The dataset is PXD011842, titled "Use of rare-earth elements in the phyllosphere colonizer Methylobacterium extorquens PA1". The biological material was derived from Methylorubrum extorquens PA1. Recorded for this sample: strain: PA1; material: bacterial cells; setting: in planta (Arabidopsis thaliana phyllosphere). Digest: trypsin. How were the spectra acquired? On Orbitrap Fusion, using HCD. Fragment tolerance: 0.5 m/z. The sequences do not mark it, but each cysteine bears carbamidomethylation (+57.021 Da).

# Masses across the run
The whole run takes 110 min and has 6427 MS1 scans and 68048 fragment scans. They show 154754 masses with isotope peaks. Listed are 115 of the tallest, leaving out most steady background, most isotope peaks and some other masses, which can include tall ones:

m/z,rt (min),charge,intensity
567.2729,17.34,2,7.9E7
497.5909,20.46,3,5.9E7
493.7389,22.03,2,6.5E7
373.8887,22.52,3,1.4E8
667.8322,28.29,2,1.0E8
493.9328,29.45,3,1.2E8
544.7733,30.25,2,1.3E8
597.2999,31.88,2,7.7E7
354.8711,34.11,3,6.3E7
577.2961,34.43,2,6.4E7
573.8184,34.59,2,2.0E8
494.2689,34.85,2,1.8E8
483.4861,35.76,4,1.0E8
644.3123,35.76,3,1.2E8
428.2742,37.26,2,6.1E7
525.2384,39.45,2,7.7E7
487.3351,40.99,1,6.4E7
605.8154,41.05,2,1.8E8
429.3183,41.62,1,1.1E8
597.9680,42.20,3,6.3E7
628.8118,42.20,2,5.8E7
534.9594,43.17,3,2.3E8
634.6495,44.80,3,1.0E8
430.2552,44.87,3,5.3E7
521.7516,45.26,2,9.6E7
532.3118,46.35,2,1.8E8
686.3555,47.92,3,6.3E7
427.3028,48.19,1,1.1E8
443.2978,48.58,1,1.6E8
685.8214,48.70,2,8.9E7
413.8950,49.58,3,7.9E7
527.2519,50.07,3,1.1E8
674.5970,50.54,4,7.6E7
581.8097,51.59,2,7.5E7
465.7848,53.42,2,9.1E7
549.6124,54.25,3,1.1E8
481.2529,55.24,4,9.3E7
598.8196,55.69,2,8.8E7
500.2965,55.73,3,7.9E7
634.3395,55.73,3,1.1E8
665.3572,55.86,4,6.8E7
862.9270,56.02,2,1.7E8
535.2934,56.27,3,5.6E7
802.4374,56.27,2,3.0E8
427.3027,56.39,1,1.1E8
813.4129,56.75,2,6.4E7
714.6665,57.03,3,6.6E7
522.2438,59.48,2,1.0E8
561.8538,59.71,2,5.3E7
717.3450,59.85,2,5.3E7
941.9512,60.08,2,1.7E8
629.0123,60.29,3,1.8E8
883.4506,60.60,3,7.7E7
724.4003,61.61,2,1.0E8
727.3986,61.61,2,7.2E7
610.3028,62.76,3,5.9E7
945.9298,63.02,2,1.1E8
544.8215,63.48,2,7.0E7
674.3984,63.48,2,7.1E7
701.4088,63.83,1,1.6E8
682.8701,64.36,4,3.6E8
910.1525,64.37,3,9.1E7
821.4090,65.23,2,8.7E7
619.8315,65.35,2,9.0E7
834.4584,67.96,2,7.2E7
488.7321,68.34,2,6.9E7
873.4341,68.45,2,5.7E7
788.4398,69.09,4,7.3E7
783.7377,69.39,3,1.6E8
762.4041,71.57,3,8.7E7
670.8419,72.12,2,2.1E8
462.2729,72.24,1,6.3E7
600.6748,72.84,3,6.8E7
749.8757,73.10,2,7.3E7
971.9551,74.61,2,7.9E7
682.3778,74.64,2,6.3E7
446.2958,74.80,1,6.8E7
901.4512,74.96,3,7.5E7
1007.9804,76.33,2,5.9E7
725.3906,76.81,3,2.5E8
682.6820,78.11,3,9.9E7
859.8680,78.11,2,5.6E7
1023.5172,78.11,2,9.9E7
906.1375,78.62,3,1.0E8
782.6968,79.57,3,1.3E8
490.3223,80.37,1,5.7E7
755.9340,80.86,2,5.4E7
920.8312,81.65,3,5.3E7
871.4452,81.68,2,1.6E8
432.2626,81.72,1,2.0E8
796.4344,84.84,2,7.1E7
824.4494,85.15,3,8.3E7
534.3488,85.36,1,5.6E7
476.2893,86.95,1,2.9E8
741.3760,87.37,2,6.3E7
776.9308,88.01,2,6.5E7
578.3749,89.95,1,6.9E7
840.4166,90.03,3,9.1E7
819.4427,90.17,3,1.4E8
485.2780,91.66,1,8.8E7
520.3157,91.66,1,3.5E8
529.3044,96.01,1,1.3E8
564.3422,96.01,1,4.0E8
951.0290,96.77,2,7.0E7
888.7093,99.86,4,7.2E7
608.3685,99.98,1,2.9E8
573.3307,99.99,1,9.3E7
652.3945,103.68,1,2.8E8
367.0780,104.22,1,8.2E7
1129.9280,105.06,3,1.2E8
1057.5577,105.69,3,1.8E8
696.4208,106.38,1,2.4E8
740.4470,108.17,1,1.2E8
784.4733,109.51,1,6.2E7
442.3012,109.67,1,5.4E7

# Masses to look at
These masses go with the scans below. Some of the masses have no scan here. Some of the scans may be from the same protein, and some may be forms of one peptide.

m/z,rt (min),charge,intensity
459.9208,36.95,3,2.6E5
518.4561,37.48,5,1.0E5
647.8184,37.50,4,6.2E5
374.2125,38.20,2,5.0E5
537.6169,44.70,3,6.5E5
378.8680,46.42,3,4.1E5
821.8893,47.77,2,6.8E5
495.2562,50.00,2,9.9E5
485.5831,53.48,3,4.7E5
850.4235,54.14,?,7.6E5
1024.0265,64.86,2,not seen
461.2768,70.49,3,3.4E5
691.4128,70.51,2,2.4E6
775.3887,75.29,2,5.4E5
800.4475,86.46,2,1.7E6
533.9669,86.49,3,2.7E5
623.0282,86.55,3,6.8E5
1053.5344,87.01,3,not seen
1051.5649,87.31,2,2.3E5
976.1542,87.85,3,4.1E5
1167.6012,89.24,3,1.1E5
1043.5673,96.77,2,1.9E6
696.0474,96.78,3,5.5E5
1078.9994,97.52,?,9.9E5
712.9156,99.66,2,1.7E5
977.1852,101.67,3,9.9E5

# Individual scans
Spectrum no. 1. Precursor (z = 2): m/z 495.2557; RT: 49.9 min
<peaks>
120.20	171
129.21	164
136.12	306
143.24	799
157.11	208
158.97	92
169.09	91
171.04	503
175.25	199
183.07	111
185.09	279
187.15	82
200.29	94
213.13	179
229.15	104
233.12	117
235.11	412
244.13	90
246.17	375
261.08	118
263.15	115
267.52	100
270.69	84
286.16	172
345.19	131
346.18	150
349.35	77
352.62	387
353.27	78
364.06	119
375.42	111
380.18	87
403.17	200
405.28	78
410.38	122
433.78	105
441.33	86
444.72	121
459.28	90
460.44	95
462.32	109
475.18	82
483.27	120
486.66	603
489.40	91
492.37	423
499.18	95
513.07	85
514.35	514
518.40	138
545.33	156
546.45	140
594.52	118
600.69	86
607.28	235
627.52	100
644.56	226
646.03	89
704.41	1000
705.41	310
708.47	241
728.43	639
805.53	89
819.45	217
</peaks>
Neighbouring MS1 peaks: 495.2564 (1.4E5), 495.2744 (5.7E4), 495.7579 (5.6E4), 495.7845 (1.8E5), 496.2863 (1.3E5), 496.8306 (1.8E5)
Top hit: GLDPDFVAR
Assignment confidence: very high
Lower-ranked matches: none
Source protein: ABC transporter substrate-binding protein (KEC54_19175, A0AAX3WB01, Methylorubrum extorquens)
Annotated peaks:
120.20  immonium F
143.24  a2+
157.11  y1-H2O+
171.04  b2+
175.25  y1+
229.15  y2-NH3+
246.17  y2+
286.16  b3+
345.19  y3+
352.62  y6++
410.38  y7++
486.66  prec-H2O++
492.37  y4+
607.28  y5+
704.41  y6+
705.41  y6+ isotope
819.45  y7+

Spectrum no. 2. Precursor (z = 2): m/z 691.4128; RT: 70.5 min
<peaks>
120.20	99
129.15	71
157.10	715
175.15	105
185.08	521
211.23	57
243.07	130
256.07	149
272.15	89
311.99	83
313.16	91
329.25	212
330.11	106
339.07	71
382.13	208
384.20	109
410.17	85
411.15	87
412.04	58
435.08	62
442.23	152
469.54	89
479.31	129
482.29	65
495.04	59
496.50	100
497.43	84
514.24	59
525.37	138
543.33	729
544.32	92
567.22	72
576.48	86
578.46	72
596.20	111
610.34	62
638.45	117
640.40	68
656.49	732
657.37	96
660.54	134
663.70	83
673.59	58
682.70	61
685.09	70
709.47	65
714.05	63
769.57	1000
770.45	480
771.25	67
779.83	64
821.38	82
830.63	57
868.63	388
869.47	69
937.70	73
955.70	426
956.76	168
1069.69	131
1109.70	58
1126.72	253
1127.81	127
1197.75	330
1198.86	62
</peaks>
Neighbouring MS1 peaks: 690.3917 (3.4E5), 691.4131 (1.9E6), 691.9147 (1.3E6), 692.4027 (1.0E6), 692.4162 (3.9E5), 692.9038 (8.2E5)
Top hit: ALAGNSVLLTLGPR
Assignment confidence: very high
Lower-ranked matches: none
Source protein: Uncharacterized protein (KEC54_11315, A0A2N9ATB1, Methylorubrum extorquens)
Annotated peaks:
157.10  a2+
175.15  y1+
185.08  b2+
256.07  b3+
272.15  y2+
313.16  b4+
329.25  y3+
410.17  b5-NH3+
435.08  y8++
442.23  y4+
469.54  y9-H2O++
514.24  b6+
525.37  y5-H2O+
543.33  y5+
544.32  y5+ isotope
638.45  y6-H2O+
656.49  y6+
657.37  y6+ isotope
682.70  prec-H2O++
709.47  b8-NH3+
769.57  y7+
770.45  y7+ isotope
868.63  y8+
869.47  y8+ isotope
937.70  y9-H2O+
955.70  y9+
956.76  y9+ isotope
1069.69  y10+
1109.70  y11-NH3+
1126.72  y11+
1127.81  y11+ isotope
1197.75  y12+
1198.86  y12+ isotope

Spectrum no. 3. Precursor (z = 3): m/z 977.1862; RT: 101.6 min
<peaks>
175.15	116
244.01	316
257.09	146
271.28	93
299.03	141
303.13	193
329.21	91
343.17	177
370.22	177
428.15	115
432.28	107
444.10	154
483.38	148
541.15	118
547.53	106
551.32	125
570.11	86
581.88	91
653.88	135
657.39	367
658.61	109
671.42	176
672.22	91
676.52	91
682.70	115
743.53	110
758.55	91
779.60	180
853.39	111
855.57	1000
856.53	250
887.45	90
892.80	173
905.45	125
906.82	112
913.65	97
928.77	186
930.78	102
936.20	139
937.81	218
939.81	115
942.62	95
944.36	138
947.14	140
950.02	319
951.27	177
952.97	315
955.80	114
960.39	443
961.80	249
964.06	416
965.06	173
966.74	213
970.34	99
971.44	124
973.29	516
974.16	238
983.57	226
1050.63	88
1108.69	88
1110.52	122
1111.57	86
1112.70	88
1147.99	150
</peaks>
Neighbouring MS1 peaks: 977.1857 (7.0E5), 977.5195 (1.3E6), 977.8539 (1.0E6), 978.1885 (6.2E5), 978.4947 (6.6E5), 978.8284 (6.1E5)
Top hit: DQVTNLEQPILVVAQAVQQPTPQEQR
Assignment confidence: very high
Lower-ranked matches: none
Source protein: Uncharacterized protein (KEC54_11315, A0A2N9ATB1, Methylorubrum extorquens)
Annotated peaks:
175.15  y1+
244.01  b2+
303.13  y2+
343.17  b3+
432.28  y3+
444.10  b4+
657.39  y5+
671.42  b6+
672.22  b6+ isotope
758.55  y6+
855.57  y7+
856.53  y7+ isotope
952.97  y17++
971.44  prec-H2O+++
983.57  y8+

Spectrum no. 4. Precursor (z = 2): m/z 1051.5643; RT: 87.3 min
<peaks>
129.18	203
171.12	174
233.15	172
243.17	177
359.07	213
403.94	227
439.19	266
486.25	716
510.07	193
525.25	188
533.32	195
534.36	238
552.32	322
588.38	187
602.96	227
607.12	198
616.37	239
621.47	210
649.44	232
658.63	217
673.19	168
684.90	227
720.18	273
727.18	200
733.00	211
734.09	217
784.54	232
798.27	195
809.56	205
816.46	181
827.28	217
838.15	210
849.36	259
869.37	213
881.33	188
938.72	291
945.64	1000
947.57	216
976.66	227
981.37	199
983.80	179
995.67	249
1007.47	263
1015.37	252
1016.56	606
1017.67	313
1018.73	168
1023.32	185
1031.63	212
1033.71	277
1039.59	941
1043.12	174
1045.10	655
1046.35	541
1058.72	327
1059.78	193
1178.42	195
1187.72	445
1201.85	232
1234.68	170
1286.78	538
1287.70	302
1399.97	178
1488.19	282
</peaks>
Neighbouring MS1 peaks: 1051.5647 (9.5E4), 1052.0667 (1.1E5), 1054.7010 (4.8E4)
Top hit: LGGGAM(ox)LSIVELPAGAYPELK
Assignment confidence: very high
Lower-ranked matches: none
Source protein: Uncharacterized protein (KEC54_11315, A0A2N9ATB1, Methylorubrum extorquens)
Annotated peaks:
129.18  y1-H2O+
171.12  b2+
486.25  y4+
588.38  a7+
616.37  b7+
649.44  y5+
816.46  b9+
945.64  y9+
1058.72  y10+
1059.78  y10+ isotope
1187.72  y11+
1286.78  y12+
1287.70  y12+ isotope
1399.97  y13+

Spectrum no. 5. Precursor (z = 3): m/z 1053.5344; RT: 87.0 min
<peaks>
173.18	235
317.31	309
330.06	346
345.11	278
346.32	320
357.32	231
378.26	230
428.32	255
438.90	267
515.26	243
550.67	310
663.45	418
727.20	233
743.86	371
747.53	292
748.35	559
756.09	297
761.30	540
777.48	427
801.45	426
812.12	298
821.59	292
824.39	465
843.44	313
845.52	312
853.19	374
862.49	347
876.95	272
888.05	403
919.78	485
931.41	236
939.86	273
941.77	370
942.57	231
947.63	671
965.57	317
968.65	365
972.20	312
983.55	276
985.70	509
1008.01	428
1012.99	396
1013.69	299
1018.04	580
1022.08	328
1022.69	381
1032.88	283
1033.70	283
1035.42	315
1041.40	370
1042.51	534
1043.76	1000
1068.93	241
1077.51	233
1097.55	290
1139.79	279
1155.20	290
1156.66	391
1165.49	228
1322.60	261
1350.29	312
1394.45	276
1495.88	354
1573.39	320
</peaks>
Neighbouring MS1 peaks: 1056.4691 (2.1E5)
Top hit: VLEHAVSSAAPGATPGAFPQIGGISFSFDATR
Assignment confidence: low
Lower-ranked matches: none
Source protein: Putative 5'-nucleotidase (TK0001_3829, A0A2N9AST0, Methylorubrum extorquens), if the peptide is right
Annotated peaks:
438.90  b9-H2O++
748.35  y14++
843.44  y7+
876.95  y17-H2O++
939.86  y29+++
965.57  b10+
1043.76  y9+
1097.55  y22++
1495.88  y14+

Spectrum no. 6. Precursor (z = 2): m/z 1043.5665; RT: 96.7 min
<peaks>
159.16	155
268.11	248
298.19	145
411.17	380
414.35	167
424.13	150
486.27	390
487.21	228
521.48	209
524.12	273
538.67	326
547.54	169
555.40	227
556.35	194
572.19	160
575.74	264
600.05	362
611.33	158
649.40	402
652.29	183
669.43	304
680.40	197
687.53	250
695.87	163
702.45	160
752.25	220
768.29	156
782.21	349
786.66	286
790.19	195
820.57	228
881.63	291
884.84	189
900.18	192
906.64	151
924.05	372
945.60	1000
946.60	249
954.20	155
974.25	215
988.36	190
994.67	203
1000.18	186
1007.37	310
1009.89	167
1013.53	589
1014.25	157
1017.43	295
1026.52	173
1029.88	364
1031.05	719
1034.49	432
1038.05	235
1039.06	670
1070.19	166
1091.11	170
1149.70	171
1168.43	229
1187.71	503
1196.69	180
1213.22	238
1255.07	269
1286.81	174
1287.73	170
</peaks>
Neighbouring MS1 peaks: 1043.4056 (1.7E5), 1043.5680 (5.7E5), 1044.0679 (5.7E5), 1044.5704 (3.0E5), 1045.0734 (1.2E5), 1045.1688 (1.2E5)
Against scan 4, the neutral mass is about 16.00 Da lighter. Shared peaks include that scan's y4+, y5+, y9+, y11+ and y12+.
Top hit: LGGGAMLSIVELPAGAYPELK
Assignment confidence: high
Lower-ranked matches: none
Source protein: Uncharacterized protein (KEC54_11315, A0A2N9ATB1, Methylorubrum extorquens)
Annotated peaks:
486.27  y4+
649.40  y5+
669.43  b8-H2O+
687.53  b8+
702.45  y6-H2O+
881.63  b10-H2O+
945.60  y9+
946.60  y9+ isotope
1034.49  prec-H2O++
1187.71  y11+
1286.81  y12+
1287.73  y12+ isotope

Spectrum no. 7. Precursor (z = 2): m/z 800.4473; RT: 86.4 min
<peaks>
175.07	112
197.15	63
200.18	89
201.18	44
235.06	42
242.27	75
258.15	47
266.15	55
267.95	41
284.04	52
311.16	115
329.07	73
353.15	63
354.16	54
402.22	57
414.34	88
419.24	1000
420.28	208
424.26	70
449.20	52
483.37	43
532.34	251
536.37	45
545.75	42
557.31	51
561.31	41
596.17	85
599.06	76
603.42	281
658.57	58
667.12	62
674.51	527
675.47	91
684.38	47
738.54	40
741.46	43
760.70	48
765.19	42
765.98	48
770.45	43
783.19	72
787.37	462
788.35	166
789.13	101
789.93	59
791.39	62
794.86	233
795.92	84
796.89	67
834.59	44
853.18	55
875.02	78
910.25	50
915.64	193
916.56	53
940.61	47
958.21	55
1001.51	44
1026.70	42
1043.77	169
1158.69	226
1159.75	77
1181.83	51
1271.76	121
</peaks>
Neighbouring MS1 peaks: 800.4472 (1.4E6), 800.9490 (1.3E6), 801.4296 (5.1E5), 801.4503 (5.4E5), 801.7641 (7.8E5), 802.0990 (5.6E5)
Top hit: GALSLDQQIAALPFR
Assignment confidence: very high
Lower-ranked matches: none
Source protein: Uncharacterized protein (KEC54_11315, A0A2N9ATB1, Methylorubrum extorquens)
Annotated peaks:
175.07  y1+
242.27  b3+
311.16  b4-H2O+
402.22  y3-NH3+
414.34  a5+
419.24  y3+
420.28  y3+ isotope
424.26  b5-H2O+
532.34  y4+
557.31  b6+
603.42  y5+
674.51  y6+
675.47  y6+ isotope
770.45  y7-NH3+
787.37  y7+
788.35  y7+ isotope
915.64  y8+
916.56  y8+ isotope
1026.70  y9-NH3+
1043.77  y9+
1158.69  y10+
1159.75  y10+ isotope
1181.83  b12+
1271.76  y11+

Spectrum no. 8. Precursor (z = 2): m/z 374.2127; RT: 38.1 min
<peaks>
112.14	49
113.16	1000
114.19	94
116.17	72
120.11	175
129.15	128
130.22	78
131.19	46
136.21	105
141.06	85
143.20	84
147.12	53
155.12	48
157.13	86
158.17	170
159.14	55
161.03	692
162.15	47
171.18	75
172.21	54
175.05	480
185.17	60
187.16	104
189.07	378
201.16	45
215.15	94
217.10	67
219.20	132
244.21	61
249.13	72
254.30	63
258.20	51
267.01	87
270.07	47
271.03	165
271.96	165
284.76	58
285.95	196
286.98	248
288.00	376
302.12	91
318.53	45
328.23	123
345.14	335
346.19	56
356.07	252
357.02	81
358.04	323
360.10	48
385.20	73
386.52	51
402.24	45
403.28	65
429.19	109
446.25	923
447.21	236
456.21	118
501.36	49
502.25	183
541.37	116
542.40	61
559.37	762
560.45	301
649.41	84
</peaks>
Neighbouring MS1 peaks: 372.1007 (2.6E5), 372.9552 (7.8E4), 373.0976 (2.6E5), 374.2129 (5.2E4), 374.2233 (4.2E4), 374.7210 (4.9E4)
Top hit: GMLTGLR
Assignment confidence: very high
Lower-ranked matches: none
Source protein: Uncharacterized protein (KEC54_11315, A0A2N9ATB1, Methylorubrum extorquens)
Annotated peaks:
157.13  y1-H2O+
161.03  a2+
175.05  y1+
189.07  b2+
270.07  y2-H2O+
288.00  y2+
302.12  b3+
345.14  y3+
385.20  b4-H2O+
403.28  b4+
429.19  y4-NH3+
446.25  y4+
447.21  y4+ isotope
559.37  y5+
560.45  y5+ isotope

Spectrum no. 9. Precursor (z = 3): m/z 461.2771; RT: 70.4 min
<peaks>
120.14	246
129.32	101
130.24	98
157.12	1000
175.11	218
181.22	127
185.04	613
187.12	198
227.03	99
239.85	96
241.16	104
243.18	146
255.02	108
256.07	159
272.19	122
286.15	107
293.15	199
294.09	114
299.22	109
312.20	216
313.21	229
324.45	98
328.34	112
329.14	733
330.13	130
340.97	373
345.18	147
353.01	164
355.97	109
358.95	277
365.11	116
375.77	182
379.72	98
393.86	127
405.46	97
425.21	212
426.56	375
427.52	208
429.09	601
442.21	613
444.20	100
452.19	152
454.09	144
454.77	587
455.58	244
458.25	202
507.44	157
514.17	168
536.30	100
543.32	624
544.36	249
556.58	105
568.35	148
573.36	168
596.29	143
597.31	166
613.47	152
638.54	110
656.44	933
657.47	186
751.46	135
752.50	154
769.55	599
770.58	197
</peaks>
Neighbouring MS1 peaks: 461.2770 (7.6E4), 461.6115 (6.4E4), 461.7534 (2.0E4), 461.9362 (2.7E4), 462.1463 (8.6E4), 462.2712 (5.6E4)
Same neutral mass as scan 2, at another charge and at about the same time. Recurring here: that scan's b6+, y1+, y2+, y3+, y4+, y5+, y6+ and y7+.
Top hit: ALAGNSVLLTLGPR
Assignment confidence: very high
Lower-ranked matches: none
Source protein: Uncharacterized protein (KEC54_11315, A0A2N9ATB1, Methylorubrum extorquens)
Annotated peaks:
157.12  a2+ or y1-H2O+
175.11  y1+
185.04  b2+
256.07  b3+
272.19  y2+
312.20  y3-NH3+
313.21  b4+
329.14  y3+
425.21  y4-NH3+
442.21  y4+
514.17  b6+
543.32  y5+
544.36  y5+ isotope
656.44  y6+
657.47  y6+ isotope
769.55  y7+
770.58  y7+ isotope

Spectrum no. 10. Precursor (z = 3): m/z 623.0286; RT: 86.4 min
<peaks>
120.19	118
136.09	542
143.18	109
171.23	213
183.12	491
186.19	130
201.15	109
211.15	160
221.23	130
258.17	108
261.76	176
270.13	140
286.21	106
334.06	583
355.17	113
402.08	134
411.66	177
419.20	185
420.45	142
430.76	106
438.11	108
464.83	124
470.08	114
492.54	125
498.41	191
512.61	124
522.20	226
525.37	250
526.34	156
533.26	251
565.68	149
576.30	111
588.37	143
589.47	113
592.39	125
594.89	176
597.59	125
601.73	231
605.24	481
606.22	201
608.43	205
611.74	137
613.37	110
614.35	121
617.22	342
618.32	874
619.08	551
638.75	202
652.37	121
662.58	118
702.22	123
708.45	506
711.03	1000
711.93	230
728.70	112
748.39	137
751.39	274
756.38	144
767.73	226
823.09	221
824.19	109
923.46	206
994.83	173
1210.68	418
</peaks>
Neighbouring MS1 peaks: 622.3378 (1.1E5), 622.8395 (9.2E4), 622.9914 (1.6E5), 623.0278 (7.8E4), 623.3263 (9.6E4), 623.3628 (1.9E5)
Top hit: IGYLPITDATALLVAHAK
Assignment confidence: very high
Lower-ranked matches: none
Source protein: ABC transporter substrate-binding protein (KEC54_19175, A0AAX3WB01, Methylorubrum extorquens)
Annotated peaks:
136.09  immonium Y
143.18  a2+
171.23  b2+
201.15  y2-NH3+
334.06  b3+
355.17  y3+
525.37  y5+
617.22  prec-H2O+++
662.58  y13++
711.03  y14++
751.39  y7+
767.73  y15++
923.46  y9+
1210.68  y12+

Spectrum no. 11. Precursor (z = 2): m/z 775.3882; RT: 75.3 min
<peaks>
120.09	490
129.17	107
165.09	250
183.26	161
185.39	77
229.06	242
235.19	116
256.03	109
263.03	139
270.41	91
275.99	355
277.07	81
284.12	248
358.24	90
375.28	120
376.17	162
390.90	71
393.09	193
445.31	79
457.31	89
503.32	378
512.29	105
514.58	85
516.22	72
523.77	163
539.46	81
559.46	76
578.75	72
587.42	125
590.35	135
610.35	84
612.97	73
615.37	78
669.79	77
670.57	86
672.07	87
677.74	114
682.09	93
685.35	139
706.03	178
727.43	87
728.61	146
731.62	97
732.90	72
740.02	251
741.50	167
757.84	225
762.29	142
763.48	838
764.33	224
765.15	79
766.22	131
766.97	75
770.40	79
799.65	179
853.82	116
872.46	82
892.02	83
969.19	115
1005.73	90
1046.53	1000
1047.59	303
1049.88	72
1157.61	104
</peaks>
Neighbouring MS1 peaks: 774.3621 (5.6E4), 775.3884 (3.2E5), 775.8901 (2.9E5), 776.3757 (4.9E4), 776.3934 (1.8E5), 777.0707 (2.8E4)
Top hit: IDFQPWPYPSATK
Assignment confidence: high
Lower-ranked matches: none
Source protein: ABC transporter substrate-binding protein (KEC54_19175, A0AAX3WB01, Methylorubrum extorquens)
Annotated peaks:
120.09  immonium F
129.17  y1-H2O+
229.06  b2+
358.24  b3-H2O+
376.17  b3+
503.32  y5+
523.77  y9++
578.75  y10-H2O++
763.48  y7+
764.33  y7+ isotope
770.40  b6-NH3+
1046.53  y9+
1157.61  y10-NH3+

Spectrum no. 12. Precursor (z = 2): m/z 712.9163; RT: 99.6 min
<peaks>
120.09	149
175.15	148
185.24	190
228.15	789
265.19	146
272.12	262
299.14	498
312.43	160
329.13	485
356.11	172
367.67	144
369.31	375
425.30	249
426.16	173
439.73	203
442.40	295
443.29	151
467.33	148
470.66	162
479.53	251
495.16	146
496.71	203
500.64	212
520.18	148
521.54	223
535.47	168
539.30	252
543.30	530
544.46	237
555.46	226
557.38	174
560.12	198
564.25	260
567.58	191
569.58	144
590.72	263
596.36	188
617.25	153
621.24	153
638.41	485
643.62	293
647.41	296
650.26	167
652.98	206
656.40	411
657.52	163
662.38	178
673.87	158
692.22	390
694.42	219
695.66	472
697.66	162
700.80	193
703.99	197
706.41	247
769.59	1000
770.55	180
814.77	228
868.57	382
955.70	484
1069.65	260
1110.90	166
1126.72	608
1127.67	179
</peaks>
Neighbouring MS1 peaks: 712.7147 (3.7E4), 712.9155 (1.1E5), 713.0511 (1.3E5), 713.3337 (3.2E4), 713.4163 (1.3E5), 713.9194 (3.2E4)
Compared with scan 2, this peptide measures about 43.01 Da heavier. The peaks in common include scan 2's y3+, y5+, y6+, y7+, y8+, y9+, y10+ and y11+. Moved by the same mass: scan 2's b2+ to 228.15, b3+ to 299.14, b4+ to 356.11, b6+ to 557.38.
Top hit: (carb)-ALAGNSVLLTLGPR
Assignment confidence: high
Lower-ranked matches: none
Source protein: Uncharacterized protein (KEC54_11315, A0A2N9ATB1, Methylorubrum extorquens)
Annotated peaks:
175.15  y1+
228.15  b2+
272.12  y2+
299.14  b3+
329.13  y3+
356.11  b4+
425.30  y4-NH3+
442.40  y4+ or a5+
535.47  y10++
539.30  b6-H2O+
543.30  y5+
544.46  y5+ isotope
557.38  b6+
638.41  y6-H2O+ or b7-H2O+
656.40  y6+
657.52  y6+ isotope
703.99  prec-H2O++
769.59  y7+
770.55  y7+ isotope
868.57  y8+
955.70  y9+
1069.65  y10+
1126.72  y11+
1127.67  y11+ isotope

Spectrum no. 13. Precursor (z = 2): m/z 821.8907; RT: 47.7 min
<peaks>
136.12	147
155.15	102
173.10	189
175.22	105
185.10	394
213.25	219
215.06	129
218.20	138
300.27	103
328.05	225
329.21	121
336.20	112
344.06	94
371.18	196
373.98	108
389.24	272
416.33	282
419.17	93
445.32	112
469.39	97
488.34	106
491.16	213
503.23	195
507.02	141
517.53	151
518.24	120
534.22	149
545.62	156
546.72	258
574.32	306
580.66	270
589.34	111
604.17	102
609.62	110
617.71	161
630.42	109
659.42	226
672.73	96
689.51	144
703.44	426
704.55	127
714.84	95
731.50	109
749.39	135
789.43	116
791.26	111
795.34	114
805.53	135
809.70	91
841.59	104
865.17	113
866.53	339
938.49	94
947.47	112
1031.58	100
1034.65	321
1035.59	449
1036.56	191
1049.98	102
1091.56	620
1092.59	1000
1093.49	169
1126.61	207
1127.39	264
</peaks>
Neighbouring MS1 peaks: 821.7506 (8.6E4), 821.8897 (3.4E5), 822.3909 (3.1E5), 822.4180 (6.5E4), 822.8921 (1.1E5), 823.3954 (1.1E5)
Top hit: ATTDYGPAYEASGAIR
Assignment confidence: very high
Lower-ranked matches: none
Source protein: ABC transporter substrate-binding protein (KEC54_19175, A0AAX3WB01, Methylorubrum extorquens)
Annotated peaks:
136.12  immonium Y
155.15  b2-H2O+
173.10  b2+
175.22  y1+
371.18  b4-H2O+
389.24  b4+
416.33  y4+
469.39  y9++
503.23  y5+
534.22  b5-H2O+
574.32  y6+
703.44  y7+
704.55  y7+ isotope
749.39  a8+
866.53  y8+
1034.65  y10+
1091.56  y11+

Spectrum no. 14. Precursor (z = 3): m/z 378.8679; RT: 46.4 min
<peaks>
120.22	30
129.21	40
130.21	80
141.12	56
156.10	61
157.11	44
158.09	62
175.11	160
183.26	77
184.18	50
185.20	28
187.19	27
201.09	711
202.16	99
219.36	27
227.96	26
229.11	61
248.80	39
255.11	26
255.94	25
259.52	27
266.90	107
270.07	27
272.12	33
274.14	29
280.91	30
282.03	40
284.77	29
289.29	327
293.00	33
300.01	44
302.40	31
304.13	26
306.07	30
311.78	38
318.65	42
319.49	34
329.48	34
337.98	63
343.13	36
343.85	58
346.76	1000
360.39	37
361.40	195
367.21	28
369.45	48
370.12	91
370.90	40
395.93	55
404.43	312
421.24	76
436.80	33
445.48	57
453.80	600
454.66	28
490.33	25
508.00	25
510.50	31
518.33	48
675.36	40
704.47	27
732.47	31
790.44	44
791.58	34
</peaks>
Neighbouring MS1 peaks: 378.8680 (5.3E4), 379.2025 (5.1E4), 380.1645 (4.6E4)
Top hit: DLVDDRFVR
Assignment confidence: very high
Lower-ranked matches: none
Source protein: ABC transporter substrate-binding protein (KEC54_19175, A0AAX3WB01, Methylorubrum extorquens)
Annotated peaks:
120.22  immonium F
175.11  y1+
201.09  a2+
229.11  b2+
274.14  y2+
289.29  y4++
346.76  y5++
404.43  y6++
421.24  y3+
453.80  y7++

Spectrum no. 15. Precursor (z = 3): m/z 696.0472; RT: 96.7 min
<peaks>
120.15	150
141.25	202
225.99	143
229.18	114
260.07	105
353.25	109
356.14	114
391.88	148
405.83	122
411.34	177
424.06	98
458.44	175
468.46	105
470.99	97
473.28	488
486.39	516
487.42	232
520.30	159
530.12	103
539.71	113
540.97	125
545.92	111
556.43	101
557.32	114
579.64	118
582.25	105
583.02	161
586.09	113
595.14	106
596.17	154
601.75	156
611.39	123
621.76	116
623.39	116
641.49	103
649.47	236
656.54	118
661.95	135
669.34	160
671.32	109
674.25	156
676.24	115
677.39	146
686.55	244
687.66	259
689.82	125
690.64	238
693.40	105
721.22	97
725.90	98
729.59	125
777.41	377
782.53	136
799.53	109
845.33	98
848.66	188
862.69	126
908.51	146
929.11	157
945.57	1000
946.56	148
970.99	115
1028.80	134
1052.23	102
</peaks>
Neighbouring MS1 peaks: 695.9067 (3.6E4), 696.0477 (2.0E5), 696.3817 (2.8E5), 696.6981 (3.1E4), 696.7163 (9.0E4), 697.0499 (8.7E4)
The same neutral mass as scan 6, in a different charge state and at about the same time. Shared peaks include that scan's y4+, y5+ and y9+.
Top hit: LGGGAMLSIVELPAGAYPELK
Assignment confidence: very high
Lower-ranked matches: none
Source protein: Uncharacterized protein (KEC54_11315, A0A2N9ATB1, Methylorubrum extorquens)
Annotated peaks:
356.14  b5+
473.28  y9++
486.39  y4+
530.12  y10++
649.47  y5+
669.34  b8-H2O+
777.41  y7+
782.53  b9-H2O+
848.66  y8+
945.57  y9+
946.56  y9+ isotope
1028.80  b11+

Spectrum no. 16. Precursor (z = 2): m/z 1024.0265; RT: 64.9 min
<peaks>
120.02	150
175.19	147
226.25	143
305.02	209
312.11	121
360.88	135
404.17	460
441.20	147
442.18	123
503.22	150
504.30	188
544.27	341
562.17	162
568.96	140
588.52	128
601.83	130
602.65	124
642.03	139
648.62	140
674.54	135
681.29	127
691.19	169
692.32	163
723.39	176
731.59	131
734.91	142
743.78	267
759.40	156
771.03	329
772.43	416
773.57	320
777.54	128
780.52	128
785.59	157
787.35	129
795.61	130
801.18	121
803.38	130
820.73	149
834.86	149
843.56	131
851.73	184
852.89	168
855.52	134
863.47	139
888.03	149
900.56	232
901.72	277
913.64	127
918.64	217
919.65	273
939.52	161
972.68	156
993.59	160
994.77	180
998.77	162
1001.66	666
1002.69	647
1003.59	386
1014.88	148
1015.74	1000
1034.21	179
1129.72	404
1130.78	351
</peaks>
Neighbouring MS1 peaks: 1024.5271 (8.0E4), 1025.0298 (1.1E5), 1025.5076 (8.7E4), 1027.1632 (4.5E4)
Top hit: (pyro)-QSFTDENLKTQGLVVQTR
Assignment confidence: very high
Lower-ranked matches: none
Source protein: Uncharacterized protein (KEC54_11315, A0A2N9ATB1, Methylorubrum extorquens)
Annotated peaks:
120.02  immonium F
175.19  y1+
404.17  y3+
503.22  y4+
544.27  b5-H2O+
562.17  b5+
691.19  b6+
772.43  y7+
787.35  b7-H2O+
801.18  y14++
851.73  y15++
900.56  y8+
918.64  b8+
1001.66  y9+
1129.72  y10+
1130.78  y10+ isotope

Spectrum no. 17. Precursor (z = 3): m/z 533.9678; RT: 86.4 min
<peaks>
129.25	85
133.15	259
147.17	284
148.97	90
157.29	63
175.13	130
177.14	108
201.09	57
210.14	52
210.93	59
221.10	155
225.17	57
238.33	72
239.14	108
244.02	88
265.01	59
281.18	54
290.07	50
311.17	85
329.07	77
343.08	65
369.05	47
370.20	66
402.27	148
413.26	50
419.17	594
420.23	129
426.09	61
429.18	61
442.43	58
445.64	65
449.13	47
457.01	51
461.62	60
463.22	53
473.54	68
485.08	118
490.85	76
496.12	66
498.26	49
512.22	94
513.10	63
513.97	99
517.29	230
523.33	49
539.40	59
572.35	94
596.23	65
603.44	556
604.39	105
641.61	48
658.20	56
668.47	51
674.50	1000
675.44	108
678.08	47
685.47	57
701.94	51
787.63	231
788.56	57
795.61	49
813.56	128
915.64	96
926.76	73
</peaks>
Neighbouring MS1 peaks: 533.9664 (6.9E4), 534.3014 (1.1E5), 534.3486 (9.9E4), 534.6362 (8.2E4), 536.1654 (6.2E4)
The same neutral mass as scan 7, in a different charge state and at about the same time. Shared peaks include scan 7's y1+, y3+, y5+, y6+, y7+ and y8+.
Top hit: GALSLDQQIAALPFR
Assignment confidence: very high
Lower-ranked matches: none
Source protein: Uncharacterized protein (KEC54_11315, A0A2N9ATB1, Methylorubrum extorquens)
Annotated peaks:
129.25  b2+
175.13  y1+
311.17  b4-H2O+
402.27  y3-NH3+
419.17  y3+
420.23  y3+ isotope
442.43  b5+
539.40  b6-H2O+
603.44  y5+
604.39  y5+ isotope
674.50  y6+
675.44  y6+ isotope
685.47  b7+
787.63  y7+
788.56  y7+ isotope
813.56  b8+
915.64  y8+
926.76  b9+

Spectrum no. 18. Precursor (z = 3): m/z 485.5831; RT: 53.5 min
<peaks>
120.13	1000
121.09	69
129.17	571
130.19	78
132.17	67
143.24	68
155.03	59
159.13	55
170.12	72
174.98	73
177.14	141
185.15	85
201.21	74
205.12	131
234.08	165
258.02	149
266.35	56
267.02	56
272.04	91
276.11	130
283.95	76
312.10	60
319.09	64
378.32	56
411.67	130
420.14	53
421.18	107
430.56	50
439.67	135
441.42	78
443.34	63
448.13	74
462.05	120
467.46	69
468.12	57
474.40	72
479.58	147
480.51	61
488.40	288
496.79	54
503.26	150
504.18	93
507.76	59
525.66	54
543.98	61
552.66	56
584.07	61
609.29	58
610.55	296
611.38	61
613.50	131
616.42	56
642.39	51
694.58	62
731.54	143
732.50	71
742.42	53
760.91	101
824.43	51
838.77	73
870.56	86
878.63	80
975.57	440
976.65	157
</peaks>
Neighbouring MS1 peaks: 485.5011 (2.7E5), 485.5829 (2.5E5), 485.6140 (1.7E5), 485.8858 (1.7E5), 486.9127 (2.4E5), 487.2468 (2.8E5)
Top hit: FGFKPPSDMTISK
Assignment confidence: very high
Lower-ranked matches: none
Source protein: Uncharacterized protein (KEC54_11315, A0A2N9ATB1, Methylorubrum extorquens)
Annotated peaks:
120.13  immonium F
129.17  y1-H2O+
177.14  a2+
205.12  b2+
234.08  y2+
439.67  y8++
488.40  y9++
878.63  y8+
975.57  y9+
976.65  y9+ isotope

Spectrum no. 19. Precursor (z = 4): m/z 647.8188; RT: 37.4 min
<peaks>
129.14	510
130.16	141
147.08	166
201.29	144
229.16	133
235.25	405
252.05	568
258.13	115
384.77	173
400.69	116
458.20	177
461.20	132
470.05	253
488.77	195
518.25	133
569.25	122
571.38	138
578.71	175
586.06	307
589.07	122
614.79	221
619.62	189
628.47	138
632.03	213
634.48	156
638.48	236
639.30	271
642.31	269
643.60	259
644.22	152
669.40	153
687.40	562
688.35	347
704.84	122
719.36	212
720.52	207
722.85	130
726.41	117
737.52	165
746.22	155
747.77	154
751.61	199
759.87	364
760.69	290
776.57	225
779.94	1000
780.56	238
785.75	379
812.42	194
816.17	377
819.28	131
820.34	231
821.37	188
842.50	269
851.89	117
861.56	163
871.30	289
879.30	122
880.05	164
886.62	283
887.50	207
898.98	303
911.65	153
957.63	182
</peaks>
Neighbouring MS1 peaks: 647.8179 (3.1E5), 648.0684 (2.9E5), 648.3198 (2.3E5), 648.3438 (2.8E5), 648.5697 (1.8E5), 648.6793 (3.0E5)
Top hit: NHPCCVVVAHESQIAAKPEWAGK
Assignment confidence: very high
Lower-ranked matches: none
Source protein: ABC transporter substrate-binding protein (KEC54_19175, A0AAX3WB01, Methylorubrum extorquens)
Annotated peaks:
129.14  y1-H2O+
147.08  y1+
252.05  b2+
384.77  b6++
461.20  y4+
518.25  y14+++
669.40  b5+ or y6-H2O+
687.40  y6+
759.87  b13++
776.57  y14++
779.94  y21+++
816.17  b14++
851.89  b15++
861.56  y16++
886.62  y8+
957.63  y9+

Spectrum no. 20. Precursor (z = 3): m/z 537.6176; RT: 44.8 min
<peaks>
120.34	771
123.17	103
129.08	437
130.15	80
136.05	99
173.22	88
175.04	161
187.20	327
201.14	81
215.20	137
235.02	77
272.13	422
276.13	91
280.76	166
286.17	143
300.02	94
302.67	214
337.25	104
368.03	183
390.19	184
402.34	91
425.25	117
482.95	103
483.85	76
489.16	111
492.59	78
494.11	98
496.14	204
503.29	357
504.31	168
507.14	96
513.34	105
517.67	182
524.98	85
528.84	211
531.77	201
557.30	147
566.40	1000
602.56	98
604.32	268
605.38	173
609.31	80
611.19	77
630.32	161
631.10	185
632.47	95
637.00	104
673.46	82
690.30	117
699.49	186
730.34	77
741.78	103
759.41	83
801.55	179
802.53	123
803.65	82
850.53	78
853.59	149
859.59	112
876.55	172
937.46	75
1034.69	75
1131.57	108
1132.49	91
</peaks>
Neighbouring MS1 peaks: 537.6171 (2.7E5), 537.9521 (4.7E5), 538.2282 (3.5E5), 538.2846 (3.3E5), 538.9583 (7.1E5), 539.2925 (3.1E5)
Against scan 18, the neutral mass is about 156.10 Da heavier. Moved by the same mass, divided by the ion's charge: that scan's y2+ to 390.19 (y3+ here), y8++ to 517.67 (y9++ here), y9+ to 1131.57 (y10+ here), y9++ to 566.40 (y10++ here).
Top hit: FGFKPPSDMTISKR
Assignment confidence: very high
Lower-ranked matches: none
Source protein: Uncharacterized protein (KEC54_11315, A0A2N9ATB1, Methylorubrum extorquens)
Annotated peaks:
175.04  y1+
286.17  y2-NH3+
302.67  y5++
390.19  y3+
503.29  y4+
517.67  y9++
531.77  prec-H2O+++
566.40  y10++
604.32  y5+
611.19  b11++
630.32  y11++
850.53  y7+
937.46  y8+
1131.57  y10+
1132.49  y10+ isotope

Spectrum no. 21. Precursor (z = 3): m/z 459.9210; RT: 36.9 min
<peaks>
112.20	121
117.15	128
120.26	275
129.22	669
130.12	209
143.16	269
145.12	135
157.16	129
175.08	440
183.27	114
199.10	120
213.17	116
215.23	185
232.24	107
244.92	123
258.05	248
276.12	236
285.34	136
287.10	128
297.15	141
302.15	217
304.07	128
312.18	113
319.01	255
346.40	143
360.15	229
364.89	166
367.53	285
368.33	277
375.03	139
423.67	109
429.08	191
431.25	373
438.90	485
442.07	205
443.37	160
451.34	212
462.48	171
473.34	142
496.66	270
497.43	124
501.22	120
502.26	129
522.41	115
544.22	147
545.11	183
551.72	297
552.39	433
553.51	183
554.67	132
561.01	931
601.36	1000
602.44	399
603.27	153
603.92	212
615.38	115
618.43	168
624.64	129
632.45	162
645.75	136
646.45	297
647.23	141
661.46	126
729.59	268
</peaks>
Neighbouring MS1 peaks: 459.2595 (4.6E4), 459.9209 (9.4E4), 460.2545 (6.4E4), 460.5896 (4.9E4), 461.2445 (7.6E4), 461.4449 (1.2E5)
Top hit: SGIEDFKGLAGKR
Assignment confidence: very high
Lower-ranked matches: none
Source protein: ABC transporter substrate-binding protein (KEC54_19175, A0AAX3WB01, Methylorubrum extorquens)
Annotated peaks:
145.12  b2+
175.08  y1+
258.05  b3+
360.15  y3+
431.25  y4+
438.90  y8++
502.26  b5+
561.01  y10++
601.36  y6+
645.75  y12++

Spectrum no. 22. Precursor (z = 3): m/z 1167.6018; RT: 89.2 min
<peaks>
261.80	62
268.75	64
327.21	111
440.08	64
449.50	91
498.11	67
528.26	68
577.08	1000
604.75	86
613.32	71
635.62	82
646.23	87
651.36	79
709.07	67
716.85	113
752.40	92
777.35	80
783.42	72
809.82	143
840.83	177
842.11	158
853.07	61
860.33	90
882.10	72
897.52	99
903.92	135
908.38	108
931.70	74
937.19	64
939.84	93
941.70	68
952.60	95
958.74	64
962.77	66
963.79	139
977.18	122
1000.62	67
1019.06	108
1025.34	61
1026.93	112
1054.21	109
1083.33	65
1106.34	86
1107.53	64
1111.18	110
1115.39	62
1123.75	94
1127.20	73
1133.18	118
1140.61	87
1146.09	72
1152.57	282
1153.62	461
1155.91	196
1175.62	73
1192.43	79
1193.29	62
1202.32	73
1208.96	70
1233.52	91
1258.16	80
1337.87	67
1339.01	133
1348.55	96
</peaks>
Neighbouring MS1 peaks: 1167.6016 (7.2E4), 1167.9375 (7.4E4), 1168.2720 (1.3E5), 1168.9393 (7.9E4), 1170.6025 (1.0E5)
Top hit: ESGVTPVIRGDAGPNECALQILAPPEMPAALAAGK
Assignment confidence: high
Lower-ranked matches: none
Source protein: ABC transporter substrate-binding protein (KEC54_19175, A0AAX3WB01, Methylorubrum extorquens)
Annotated peaks:
528.26  y11++
577.08  y12++
783.42  b8+
952.60  y19-H2O++
962.77  b19++
1026.93  b20++
1152.57  y12+

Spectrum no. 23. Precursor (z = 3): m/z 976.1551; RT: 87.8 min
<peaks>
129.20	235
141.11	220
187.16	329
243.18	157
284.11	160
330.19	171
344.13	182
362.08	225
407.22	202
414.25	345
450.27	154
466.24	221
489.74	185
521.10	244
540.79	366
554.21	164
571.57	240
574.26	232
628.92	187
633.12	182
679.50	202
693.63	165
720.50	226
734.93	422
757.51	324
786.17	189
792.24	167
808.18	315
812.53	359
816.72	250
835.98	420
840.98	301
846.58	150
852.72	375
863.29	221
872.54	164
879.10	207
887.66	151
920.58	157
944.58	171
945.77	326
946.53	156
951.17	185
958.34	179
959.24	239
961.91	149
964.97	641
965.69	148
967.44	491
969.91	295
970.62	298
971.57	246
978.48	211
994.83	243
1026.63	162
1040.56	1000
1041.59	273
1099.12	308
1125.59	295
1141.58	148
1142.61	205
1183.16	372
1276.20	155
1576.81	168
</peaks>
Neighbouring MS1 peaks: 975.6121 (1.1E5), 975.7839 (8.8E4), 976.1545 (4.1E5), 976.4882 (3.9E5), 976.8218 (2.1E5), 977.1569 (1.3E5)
Top hit: EPVTLDGGAEGVLFTGELTPADGQGTPAAR
Assignment confidence: high
Lower-ranked matches: none
Source protein: Uncharacterized protein (KEC54_11315, A0A2N9ATB1, Methylorubrum extorquens)
Annotated peaks:
414.25  y4+
521.10  y11++
571.57  y12++
693.63  b14++
734.93  b15-H2O++
757.51  y8+
812.53  a9+
872.54  y9+
951.17  y19++
1026.63  b11+
1040.56  y11+
1041.59  y11+ isotope
1099.12  y23-H2O++
1125.59  b12+
1141.58  y12+

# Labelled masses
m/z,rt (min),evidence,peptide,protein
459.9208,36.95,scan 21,SGIEDFKGLAGKR,ABC transporter substrate-binding protein (A0AAX3WB01)
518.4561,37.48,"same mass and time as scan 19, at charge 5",NHPCCVVVAHESQIAAKPEWAGK,ABC transporter substrate-binding protein (A0AAX3WB01)
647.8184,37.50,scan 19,NHPCCVVVAHESQIAAKPEWAGK,ABC transporter substrate-binding protein (A0AAX3WB01)
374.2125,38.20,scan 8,GMLTGLR,Uncharacterized protein (A0A2N9ATB1)
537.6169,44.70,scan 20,FGFKPPSDMTISKR,Uncharacterized protein (A0A2N9ATB1)
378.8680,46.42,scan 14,DLVDDRFVR,ABC transporter substrate-binding protein (A0AAX3WB01)
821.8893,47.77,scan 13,ATTDYGPAYEASGAIR,ABC transporter substrate-binding protein (A0AAX3WB01)
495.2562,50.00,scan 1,GLDPDFVAR,ABC transporter substrate-binding protein (A0AAX3WB01)
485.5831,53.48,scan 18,FGFKPPSDMTISK,Uncharacterized protein (A0A2N9ATB1)
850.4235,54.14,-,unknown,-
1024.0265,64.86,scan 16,(pyro)-QSFTDENLKTQGLVVQTR,Uncharacterized protein (A0A2N9ATB1)
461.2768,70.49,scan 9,ALAGNSVLLTLGPR,Uncharacterized protein (A0A2N9ATB1)
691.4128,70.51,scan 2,ALAGNSVLLTLGPR,Uncharacterized protein (A0A2N9ATB1)
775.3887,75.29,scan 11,IDFQPWPYPSATK,ABC transporter substrate-binding protein (A0AAX3WB01)
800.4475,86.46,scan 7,GALSLDQQIAALPFR,Uncharacterized protein (A0A2N9ATB1)
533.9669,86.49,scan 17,GALSLDQQIAALPFR,Uncharacterized protein (A0A2N9ATB1)
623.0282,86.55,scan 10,IGYLPITDATALLVAHAK,ABC transporter substrate-binding protein (A0AAX3WB01)
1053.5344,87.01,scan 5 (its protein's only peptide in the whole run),VLEHAVSSAAPGATPGAFPQIGGISFSFDATR (only a guess),"Putative 5'-nucleotidase (A0A2N9AST0), if the peptide is right (rests on one peptide)"
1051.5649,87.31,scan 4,LGGGAM(ox)LSIVELPAGAYPELK,Uncharacterized protein (A0A2N9ATB1)
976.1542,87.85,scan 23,EPVTLDGGAEGVLFTGELTPADGQGTPAAR,Uncharacterized protein (A0A2N9ATB1)
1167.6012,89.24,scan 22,ESGVTPVIRGDAGPNECALQILAPPEMPAALAAGK,ABC transporter substrate-binding protein (A0AAX3WB01)
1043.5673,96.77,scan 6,LGGGAMLSIVELPAGAYPELK,Uncharacterized protein (A0A2N9ATB1)
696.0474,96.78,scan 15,LGGGAMLSIVELPAGAYPELK,Uncharacterized protein (A0A2N9ATB1)
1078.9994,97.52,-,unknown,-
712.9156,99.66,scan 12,(carb)-ALAGNSVLLTLGPR,Uncharacterized protein (A0A2N9ATB1)
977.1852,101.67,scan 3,DQVTNLEQPILVVAQAVQQPTPQEQR,Uncharacterized protein (A0A2N9ATB1)

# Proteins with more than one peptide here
- Scans 1, 10, 11, 13, 14, 19, 21 and 22: 8 peptides of ABC transporter substrate-binding protein (KEC54_19175, A0AAX3WB01, Methylorubrum extorquens). These scans cover residues 60-77, 148-160, 180-214, 246-268, 309-324, 333-345 and 365-382 of its 408 residues.
- Scans 2, 3, 4, 6, 7, 8, 9, 12, 15, 16, 17, 18, 20 and 23: 9 peptides of Uncharacterized protein (KEC54_11315, A0A2N9ATB1, Methylorubrum extorquens). These scans cover residues 44-57, 64-132, 163-169, 172-186 and 198-237 of its 327 residues.